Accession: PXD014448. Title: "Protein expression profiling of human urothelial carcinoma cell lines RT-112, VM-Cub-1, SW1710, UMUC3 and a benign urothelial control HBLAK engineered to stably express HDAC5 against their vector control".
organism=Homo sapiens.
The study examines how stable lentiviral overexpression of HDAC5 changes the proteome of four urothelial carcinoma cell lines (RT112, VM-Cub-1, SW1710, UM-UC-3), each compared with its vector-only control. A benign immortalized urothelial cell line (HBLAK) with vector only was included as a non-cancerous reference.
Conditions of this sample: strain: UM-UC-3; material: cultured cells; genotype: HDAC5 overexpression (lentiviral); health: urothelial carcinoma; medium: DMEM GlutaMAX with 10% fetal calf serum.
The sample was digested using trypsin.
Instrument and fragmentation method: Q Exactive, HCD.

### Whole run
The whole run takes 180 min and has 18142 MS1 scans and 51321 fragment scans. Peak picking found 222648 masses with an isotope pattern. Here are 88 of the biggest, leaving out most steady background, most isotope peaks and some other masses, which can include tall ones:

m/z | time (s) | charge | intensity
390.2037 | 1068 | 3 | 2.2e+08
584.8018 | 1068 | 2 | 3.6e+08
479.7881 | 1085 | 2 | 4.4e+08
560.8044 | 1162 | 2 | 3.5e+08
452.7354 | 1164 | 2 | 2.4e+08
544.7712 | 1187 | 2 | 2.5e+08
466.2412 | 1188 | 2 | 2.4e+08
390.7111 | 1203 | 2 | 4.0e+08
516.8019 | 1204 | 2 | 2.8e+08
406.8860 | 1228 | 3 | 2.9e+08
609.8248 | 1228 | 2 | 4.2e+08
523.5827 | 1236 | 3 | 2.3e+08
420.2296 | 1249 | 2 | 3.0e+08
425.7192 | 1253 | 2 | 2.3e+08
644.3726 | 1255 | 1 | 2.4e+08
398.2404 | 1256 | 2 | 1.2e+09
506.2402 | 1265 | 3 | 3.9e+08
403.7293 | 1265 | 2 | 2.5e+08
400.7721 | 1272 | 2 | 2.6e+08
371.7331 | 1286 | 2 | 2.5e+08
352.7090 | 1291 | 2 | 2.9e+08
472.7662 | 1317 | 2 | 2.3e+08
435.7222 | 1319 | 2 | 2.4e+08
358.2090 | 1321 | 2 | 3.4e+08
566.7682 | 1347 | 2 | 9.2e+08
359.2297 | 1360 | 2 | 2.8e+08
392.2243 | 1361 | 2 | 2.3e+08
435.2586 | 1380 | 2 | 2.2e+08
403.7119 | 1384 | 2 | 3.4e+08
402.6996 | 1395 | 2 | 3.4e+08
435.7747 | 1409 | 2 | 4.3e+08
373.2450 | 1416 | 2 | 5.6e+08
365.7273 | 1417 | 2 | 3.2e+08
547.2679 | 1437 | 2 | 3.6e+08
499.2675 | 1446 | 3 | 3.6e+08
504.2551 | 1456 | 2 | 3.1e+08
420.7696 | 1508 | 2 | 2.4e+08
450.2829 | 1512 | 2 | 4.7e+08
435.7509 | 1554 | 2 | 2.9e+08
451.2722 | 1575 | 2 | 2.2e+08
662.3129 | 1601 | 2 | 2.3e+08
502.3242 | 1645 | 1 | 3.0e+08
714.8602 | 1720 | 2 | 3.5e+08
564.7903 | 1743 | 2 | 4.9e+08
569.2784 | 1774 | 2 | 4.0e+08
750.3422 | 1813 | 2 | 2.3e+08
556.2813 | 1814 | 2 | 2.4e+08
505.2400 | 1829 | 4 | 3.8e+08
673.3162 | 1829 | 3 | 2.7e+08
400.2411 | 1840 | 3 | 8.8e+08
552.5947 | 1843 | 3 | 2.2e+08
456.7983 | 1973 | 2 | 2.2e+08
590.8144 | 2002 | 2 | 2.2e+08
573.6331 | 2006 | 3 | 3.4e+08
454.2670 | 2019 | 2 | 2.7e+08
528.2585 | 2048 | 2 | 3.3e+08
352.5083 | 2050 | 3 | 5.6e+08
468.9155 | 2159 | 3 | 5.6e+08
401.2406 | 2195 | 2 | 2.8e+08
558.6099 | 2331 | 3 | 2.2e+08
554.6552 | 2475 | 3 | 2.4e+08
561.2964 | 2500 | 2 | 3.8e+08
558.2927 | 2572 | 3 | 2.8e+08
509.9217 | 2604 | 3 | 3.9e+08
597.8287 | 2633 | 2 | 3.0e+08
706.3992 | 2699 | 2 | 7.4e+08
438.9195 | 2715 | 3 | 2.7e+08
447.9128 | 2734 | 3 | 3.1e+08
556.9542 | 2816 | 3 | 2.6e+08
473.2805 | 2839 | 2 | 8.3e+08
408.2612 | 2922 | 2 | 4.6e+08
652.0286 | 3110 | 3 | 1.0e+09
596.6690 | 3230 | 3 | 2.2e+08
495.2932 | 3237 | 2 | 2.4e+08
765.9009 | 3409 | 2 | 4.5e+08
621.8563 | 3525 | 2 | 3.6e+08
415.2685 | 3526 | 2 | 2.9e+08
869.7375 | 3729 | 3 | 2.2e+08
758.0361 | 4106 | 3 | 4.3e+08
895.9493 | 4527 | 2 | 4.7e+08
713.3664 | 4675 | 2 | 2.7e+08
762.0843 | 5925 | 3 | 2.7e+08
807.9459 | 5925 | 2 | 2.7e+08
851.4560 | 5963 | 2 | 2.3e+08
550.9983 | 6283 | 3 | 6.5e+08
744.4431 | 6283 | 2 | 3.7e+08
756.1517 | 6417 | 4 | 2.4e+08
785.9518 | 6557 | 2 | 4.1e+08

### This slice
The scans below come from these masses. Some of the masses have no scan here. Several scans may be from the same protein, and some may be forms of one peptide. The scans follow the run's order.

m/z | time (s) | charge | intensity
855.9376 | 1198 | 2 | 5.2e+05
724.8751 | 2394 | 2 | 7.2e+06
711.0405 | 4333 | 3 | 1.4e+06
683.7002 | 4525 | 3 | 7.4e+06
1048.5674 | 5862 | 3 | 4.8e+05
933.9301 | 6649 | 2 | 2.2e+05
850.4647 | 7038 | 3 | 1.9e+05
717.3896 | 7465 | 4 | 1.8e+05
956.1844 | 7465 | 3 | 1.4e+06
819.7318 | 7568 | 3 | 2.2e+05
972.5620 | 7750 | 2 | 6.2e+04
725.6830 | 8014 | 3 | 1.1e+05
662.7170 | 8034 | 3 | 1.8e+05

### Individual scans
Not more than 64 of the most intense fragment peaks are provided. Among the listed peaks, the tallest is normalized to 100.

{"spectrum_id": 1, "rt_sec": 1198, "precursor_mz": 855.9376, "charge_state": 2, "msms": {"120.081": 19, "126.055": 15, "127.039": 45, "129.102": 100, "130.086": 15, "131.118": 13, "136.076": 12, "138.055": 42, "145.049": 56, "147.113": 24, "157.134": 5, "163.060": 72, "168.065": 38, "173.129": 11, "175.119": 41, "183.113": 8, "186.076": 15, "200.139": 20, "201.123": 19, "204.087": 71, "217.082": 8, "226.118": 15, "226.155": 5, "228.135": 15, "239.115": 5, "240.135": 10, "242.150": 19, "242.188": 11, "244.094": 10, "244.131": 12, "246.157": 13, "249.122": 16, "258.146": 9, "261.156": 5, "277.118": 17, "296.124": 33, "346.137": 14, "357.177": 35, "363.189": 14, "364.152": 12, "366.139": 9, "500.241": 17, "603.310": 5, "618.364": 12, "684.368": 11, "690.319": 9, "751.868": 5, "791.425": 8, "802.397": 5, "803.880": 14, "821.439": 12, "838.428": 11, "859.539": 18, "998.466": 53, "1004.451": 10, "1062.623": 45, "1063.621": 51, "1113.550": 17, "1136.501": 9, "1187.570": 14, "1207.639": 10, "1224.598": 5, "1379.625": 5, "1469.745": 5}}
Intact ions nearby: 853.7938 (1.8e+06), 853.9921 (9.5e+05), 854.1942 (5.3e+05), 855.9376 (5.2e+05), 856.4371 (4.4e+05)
Candidate: LQDLQGEKDALHSEK, probability 0.90
Ion assignments:
y(1): 147.113
y(3): 363.189
y(4): 500.241
y(6): 684.368
y(10): 1113.550
b(2): 242.150
b(3): 357.177
y(1)-18: 129.102
y(1)-17: 130.086
y(2)-18: 258.146
y(11)-17: 1224.598

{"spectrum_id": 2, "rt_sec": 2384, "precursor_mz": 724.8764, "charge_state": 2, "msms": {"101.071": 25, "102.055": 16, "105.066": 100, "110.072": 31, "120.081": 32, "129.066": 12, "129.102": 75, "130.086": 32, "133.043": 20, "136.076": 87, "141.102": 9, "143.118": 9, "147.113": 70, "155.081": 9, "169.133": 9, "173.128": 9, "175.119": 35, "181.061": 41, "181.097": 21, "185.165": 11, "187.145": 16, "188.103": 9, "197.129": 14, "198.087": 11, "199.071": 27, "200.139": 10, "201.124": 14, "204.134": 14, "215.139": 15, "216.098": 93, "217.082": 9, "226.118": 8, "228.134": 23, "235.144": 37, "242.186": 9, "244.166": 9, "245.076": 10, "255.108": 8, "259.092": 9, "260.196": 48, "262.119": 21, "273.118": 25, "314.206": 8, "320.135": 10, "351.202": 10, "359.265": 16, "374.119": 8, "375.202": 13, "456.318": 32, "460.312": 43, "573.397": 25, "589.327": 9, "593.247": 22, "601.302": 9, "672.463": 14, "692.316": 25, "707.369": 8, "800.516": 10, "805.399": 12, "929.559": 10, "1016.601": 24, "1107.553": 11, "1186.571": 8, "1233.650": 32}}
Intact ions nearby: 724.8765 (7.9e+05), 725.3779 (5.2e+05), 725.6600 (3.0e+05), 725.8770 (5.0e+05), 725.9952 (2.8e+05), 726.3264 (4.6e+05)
Candidate: SQGC[Carbamidomethyl]SEQVLTVLK, probability 0.99
Ion assignments:
y(1): 147.113
y(2): 260.196
y(3): 359.265
y(4): 460.312
y(5): 573.397
y(6): 672.463
y(7): 800.516
y(8): 929.559
y(9): 1016.601
y(11): 1233.650
b(2): 216.098
b(3): 273.118
y(1)-18: 129.102
y(1)-17: 130.086
y(2)-18: 242.186
b(2)-18: 198.087
b(2)-17: 199.071
b(3)-18: 255.108
a(2): 188.103
internal VLT: 314.206
imm. Q: 101.071
imm. E: 102.055
imm. C(cam): 133.043

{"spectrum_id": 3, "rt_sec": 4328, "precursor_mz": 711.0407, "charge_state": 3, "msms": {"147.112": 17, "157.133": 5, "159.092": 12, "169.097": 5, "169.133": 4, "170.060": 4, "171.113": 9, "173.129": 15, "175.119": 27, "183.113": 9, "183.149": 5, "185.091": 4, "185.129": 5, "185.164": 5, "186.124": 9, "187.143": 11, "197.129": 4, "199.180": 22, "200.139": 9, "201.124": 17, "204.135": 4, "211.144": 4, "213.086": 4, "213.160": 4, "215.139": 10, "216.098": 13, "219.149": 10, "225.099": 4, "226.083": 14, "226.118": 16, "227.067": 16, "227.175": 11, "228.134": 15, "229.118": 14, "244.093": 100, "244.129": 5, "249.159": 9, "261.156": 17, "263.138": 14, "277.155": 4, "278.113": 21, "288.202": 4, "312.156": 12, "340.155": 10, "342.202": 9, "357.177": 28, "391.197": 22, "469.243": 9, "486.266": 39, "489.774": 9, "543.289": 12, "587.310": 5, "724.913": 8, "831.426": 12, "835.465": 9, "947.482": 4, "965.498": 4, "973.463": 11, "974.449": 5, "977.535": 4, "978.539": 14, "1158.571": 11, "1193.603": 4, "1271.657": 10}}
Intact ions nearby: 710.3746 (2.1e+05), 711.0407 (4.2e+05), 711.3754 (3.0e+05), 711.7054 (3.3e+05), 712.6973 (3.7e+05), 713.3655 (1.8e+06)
Candidate: DQLIYNLLK[Carbamidomethyl]EEQTPQNK, probability 0.90
Ion assignments:
y(1): 147.112
y(2): 261.156
y(4): 486.266
y(5): 587.310
y(8): 973.463
y(9): 1158.571
y(10): 1271.657
y(13)(2+): 831.426
b(2): 244.093
b(3): 357.177
y(2)-17: 244.129
y(4)-17: 469.243
b(2)-18: 226.083
b(2)-17: 227.067
a(2): 216.098
internal LI-28: 199.180
internal NL-28: 200.139
internal PQ: 226.118
internal LI: 227.175
internal NL: 228.134
internal IY-28: 249.159
internal IY: 277.155
internal YN: 278.113
internal IYN: 391.197

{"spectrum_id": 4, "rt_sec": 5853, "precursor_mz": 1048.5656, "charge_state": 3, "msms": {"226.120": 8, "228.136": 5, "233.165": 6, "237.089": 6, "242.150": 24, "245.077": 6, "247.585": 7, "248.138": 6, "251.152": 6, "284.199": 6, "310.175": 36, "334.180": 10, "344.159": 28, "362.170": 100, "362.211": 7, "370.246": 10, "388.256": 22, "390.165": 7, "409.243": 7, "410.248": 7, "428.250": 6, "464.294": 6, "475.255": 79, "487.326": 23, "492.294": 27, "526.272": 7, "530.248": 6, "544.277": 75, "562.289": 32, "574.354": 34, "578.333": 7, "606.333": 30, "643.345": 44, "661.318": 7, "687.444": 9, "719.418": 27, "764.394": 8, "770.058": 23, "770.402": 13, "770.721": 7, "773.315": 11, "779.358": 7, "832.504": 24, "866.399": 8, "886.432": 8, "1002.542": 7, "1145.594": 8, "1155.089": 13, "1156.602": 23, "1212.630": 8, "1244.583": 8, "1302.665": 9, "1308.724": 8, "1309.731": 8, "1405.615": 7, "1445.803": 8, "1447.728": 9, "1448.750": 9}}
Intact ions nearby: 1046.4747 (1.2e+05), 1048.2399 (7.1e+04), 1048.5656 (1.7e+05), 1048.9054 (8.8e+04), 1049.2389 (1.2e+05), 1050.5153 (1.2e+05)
Candidate: AGLLHNILPSQ[Deamidated]STDLHHSVGTELLSLVYK, probability 0.75
Ion assignments:
y(2): 310.175
y(3): 409.243
y(12): 1308.724
y(13): 1445.803
y(21)(2+): 1156.602
b(3): 242.150
b(5): 492.294
b(6): 606.333
b(7): 719.418
b(8): 832.504
b(14): 1448.750
b(22)(2+): 1155.089
b(25)-18(2+): 1302.665
a(5): 464.294
internal GLL: 284.199
y(12) iso1: 1309.731

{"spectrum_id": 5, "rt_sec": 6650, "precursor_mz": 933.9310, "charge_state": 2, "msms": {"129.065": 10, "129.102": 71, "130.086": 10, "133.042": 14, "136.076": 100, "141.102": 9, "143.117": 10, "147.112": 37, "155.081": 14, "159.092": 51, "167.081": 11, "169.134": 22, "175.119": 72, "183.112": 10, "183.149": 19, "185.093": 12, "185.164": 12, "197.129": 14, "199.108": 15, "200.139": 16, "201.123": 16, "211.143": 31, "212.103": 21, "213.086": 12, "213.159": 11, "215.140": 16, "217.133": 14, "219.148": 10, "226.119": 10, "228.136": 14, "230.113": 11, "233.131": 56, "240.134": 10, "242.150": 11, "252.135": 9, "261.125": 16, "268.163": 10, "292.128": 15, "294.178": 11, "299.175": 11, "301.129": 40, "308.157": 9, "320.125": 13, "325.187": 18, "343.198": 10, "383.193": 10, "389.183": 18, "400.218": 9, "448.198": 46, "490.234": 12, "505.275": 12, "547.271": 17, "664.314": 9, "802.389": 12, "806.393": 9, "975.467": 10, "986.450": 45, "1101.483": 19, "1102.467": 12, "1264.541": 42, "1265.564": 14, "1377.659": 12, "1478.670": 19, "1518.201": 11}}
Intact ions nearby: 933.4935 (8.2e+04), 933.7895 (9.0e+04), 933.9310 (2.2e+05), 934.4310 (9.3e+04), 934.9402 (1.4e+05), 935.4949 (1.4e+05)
Candidate: M[Oxidation]LQTLYDYFWWER, probability 0.99
Ion assignments:
y(1): 175.119
y(6): 986.450
y(7): 1101.483
y(8): 1264.541
y(10): 1478.670
b(2): 261.125
b(3): 389.183
b(4): 490.234
b(2)-64: 197.129
b(3)-64: 325.187
a(2): 233.131
internal LQT: 343.198
imm. Y: 136.076
imm. W: 159.092

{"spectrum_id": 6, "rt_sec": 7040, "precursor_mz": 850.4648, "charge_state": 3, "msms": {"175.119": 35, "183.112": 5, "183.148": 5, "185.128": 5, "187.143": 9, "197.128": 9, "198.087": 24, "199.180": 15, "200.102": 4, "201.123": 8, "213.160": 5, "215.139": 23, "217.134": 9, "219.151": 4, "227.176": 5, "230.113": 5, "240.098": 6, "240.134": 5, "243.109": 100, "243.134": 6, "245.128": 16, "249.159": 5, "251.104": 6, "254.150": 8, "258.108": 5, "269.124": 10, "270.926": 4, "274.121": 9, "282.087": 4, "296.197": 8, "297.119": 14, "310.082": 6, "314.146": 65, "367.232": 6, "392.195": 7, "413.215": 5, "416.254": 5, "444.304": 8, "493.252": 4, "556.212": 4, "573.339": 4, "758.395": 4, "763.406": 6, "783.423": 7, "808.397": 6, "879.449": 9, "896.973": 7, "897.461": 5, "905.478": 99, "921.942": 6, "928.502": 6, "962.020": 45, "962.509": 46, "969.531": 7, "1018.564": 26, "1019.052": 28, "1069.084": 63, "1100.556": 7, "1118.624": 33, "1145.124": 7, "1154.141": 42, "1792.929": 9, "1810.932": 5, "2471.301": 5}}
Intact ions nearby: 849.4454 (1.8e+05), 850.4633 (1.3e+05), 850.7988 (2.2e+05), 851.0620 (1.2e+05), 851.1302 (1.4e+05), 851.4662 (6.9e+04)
Candidate: [Carbamidomethyl]-GQAVTLLPFFTSLTGGSLEELRR, probability 0.30
Ion assignments:
y(1): 175.119
y(3): 444.304
y(14)(2+): 783.423
y(16)(2+): 905.478
y(17)(2+): 962.020
y(18)(2+): 1018.564
y(19)(2+): 1069.084
y(20)(2+): 1118.624
y(21)(2+): 1154.141
b(2): 243.109
b(3): 314.146
b(4): 413.215
y(16)-17: 1792.929
y(16)-17(2+): 896.973
y(21)-18(2+): 1145.124
b(3)-17: 297.119
internal VT-18: 183.112
internal TL-28: 187.143
internal TL-18: 197.128
internal LL-28: 199.180
internal QA: 200.102
internal VT: 201.123
internal TL: 215.139
internal PF-28: 217.134
internal LL: 227.176
internal LE: 243.134
internal PF: 245.128
internal PFF: 392.195

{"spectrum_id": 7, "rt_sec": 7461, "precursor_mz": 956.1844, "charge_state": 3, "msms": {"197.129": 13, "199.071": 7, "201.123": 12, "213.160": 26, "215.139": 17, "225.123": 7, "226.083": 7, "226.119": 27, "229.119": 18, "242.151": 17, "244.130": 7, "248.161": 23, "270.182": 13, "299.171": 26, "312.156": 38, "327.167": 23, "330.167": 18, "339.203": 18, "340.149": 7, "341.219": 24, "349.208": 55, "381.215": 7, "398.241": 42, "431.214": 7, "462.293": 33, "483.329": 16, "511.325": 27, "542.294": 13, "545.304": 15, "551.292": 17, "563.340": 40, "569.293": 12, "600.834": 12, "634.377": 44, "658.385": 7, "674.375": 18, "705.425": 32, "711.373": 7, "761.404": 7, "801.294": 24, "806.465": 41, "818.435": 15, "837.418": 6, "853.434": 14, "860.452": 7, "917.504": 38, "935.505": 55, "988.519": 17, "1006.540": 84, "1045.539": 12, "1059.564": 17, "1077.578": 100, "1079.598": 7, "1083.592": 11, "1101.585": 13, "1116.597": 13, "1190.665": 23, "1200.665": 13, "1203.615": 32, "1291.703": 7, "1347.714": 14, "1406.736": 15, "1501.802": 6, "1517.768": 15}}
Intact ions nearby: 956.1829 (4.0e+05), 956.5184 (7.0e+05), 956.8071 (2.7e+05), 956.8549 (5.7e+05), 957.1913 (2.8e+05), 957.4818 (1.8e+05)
Candidate: VIQGLYSGVTTVELDTLAAETAATLTTK, probability 0.99
Ion assignments:
y(2): 248.161
y(3): 349.208
y(4): 462.293
y(5): 563.340
y(6): 634.377
y(8): 806.465
y(9): 935.505
y(10): 1006.540
y(11): 1077.578
y(12): 1190.665
y(13): 1291.703
y(14): 1406.736
b(2): 213.160
b(3): 341.219
b(4): 398.241
b(5): 511.325
b(8): 818.435
b(9): 917.504
b(13): 1347.714
y(11)-18: 1059.564
y(15)-18: 1501.802
b(4)-17: 381.215
b(11)-18: 1101.585
b(12)-18: 1200.665
a(5): 483.329
internal TL-18: 197.129
internal VT: 201.123
internal TL: 215.139
internal SGV-18: 226.119
internal VE: 229.119
internal IQ: 242.151
internal SGV: 244.130
internal IQG: 299.171
internal TVE-18: 312.156
internal TVE: 330.167
internal TTVE: 431.214

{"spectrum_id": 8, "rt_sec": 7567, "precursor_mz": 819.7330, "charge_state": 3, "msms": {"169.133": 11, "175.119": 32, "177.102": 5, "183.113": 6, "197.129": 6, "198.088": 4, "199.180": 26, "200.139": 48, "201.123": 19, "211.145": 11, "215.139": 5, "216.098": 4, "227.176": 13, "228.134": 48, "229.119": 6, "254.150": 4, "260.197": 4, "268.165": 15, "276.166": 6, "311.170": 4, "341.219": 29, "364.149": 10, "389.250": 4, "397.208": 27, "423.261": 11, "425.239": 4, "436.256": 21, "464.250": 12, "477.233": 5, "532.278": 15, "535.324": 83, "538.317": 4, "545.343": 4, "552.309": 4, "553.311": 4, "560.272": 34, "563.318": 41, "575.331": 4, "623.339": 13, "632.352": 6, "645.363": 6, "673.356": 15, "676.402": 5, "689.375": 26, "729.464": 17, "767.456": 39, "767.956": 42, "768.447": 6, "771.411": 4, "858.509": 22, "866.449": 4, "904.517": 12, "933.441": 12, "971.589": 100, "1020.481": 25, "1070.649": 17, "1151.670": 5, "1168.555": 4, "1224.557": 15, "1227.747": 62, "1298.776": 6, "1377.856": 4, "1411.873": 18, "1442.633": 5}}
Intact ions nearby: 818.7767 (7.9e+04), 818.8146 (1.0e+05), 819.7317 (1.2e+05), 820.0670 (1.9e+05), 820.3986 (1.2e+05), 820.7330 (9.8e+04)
Candidate: LIESLSQMLSMGFSDEGGWLTR, probability 0.99
Ion assignments:
y(1): 175.119
y(2): 276.166
y(3): 389.250
y(4): 575.331
y(5): 632.352
y(6): 689.375
y(8): 933.441
y(9): 1020.481
y(11): 1224.557
y(13): 1442.633
b(2): 227.176
b(4)-18: 425.239
b(5)-18: 538.317
a(2): 199.180

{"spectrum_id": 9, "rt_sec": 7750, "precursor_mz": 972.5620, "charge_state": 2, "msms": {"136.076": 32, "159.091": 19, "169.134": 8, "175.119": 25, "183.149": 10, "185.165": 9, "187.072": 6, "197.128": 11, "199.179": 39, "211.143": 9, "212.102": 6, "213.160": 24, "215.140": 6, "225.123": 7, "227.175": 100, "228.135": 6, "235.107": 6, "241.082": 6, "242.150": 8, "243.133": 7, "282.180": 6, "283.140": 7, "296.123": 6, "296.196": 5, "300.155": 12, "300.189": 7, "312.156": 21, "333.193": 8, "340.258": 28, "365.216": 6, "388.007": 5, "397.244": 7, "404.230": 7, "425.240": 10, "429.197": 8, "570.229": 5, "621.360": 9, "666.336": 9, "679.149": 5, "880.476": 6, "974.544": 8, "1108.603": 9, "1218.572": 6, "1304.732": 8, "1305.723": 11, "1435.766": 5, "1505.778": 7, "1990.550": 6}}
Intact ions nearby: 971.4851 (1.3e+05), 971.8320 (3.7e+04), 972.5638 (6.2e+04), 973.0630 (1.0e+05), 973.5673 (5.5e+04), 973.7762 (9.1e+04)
Candidate: LLIVSNPVDILTYVAWK, probability 0.90 / LIIVSNPVDILTYVAWK, probability 0.10
These differ only by I and L, which have the same mass.
Ion assignments (top candidate):
y(2): 333.193
y(3): 404.230
y(9): 1108.603
y(11): 1304.732
y(13): 1505.778
b(2): 227.175
b(3): 340.258
a(2): 199.179
internal PV-28: 169.134
internal IV-28: 185.165
internal PV: 197.128
internal NP: 212.102
internal IV: 213.160
internal LT: 215.140
internal IVS-18: 282.180
internal IVS: 300.189
internal PVD: 312.156
internal PVDI: 425.240
imm. Y: 136.076
imm. W: 159.091

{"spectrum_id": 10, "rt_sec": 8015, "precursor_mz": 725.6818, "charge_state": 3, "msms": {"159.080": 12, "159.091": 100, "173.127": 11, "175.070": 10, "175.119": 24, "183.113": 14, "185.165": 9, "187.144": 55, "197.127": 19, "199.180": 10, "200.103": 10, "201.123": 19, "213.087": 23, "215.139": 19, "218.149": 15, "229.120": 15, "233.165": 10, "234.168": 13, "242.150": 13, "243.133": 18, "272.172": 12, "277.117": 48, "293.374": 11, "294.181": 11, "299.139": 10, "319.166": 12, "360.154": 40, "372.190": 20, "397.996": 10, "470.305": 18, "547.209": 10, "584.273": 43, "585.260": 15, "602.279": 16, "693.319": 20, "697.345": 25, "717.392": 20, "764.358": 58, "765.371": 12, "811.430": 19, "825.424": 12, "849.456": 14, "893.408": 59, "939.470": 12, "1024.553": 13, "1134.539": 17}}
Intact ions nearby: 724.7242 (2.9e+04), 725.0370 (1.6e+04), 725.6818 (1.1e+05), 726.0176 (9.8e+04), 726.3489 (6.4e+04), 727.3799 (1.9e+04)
Candidate: [Gln->pyro-Glu]-QIFETIYYGALEASC[Carbamidomethyl]DLAK, probability 0.90
Ion assignments:
y(2): 218.149
y(6): 693.319
y(7): 764.358
y(11): 1134.539
b(3): 372.190
b(5): 602.279
y(2)-17: 201.123
b(5)-18: 584.273
b(6)-18: 697.345
a(2): 197.127
internal GAL: 242.150

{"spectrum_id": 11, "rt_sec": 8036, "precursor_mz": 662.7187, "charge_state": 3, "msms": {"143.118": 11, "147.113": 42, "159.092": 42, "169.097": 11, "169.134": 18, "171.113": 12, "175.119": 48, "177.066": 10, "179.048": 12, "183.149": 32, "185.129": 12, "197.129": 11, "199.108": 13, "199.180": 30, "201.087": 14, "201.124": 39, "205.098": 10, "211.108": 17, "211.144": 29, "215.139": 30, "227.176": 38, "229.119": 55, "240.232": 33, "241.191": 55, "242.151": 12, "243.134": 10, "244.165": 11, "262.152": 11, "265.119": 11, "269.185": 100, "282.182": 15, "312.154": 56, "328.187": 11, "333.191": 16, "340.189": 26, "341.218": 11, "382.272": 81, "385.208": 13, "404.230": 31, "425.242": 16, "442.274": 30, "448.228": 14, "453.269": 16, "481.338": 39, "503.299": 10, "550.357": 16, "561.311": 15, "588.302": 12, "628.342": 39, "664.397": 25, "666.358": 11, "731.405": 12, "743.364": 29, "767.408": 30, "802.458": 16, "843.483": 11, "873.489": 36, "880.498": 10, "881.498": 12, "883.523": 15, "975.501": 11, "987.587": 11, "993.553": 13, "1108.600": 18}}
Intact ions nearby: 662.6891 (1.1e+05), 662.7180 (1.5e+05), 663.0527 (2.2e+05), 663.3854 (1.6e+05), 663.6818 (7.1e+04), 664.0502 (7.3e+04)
Relative to scan 9, the neutral mass is about 42.02 Da heavier. The peaks in common include that scan's y(2), y(3) and y(9).
Candidate: [Acetyl]-LLIVSNPVDILTYVAWK, probability 0.65 / [Acetyl]-LIIVSNPVDILTYVAWK, probability 0.25
These differ only by I and L, which have the same mass.
Ion assignments (top candidate):
y(1): 147.113
y(2): 333.191
y(3): 404.230
y(4): 503.299
y(5): 666.358
y(6): 767.408
y(7): 880.498
y(9): 1108.600
b(2): 269.185
b(3): 382.272
b(4): 481.338
b(9): 993.553
b(5)-18: 550.357
b(6)-18: 664.397
a(2): 241.191
internal PVD: 312.154
internal VDI: 328.187
internal PVDI: 425.242
imm. W: 159.092

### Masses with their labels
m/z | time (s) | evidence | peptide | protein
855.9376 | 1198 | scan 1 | LQDLQGEKDALHSEK | DIAPH1
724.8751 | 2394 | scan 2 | SQGC[Carbamidomethyl]SEQVLTVLK | PRKDC
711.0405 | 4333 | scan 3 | DQLIYNLLK[Carbamidomethyl]EEQTPQNK | LDHA
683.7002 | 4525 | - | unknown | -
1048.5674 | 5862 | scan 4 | AGLLHNILPSQ[Deamidated]STDLHHSVGTELLSLVYK (uncertain) | PRKDC, if the peptide is right
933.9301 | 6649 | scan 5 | M[Oxidation]LQTLYDYFWWER | CERS2
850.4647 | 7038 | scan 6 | [Carbamidomethyl]-GQAVTLLPFFTSLTGGSLEELRR (only a guess) | PRKDC, if the peptide is right
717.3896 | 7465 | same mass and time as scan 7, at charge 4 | VIQGLYSGVTTVELDTLAAETAATLTTK | RRM1
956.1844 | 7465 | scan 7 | VIQGLYSGVTTVELDTLAAETAATLTTK | RRM1
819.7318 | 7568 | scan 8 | LIESLSQMLSMGFSDEGGWLTR | SQSTM1
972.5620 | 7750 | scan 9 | LLIVSNPVDILTYVAWK | LDHA (or a close relative)
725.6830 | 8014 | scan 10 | [Gln->pyro-Glu]-QIFETIYYGALEASC[Carbamidomethyl]DLAK | RRM1
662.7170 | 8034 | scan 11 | [Acetyl]-LLIVSNPVDILTYVAWK (I or L uncertain) | LDHA (or a close relative)

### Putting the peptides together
- Scans 3, 9 and 11: 2 peptides of L-lactate dehydrogenase A chain (LDHA, P00338). These scans cover residues 6-22 and 133-149 of its 332 residues. 1 of the peptides could also come from a close relative.
- Scans 7 and 10: 2 peptides of Ribonucleoside-diphosphate reductase large subunit (RRM1, P23921). These scans cover residues 43-70 and 530-548 of its 792 residues.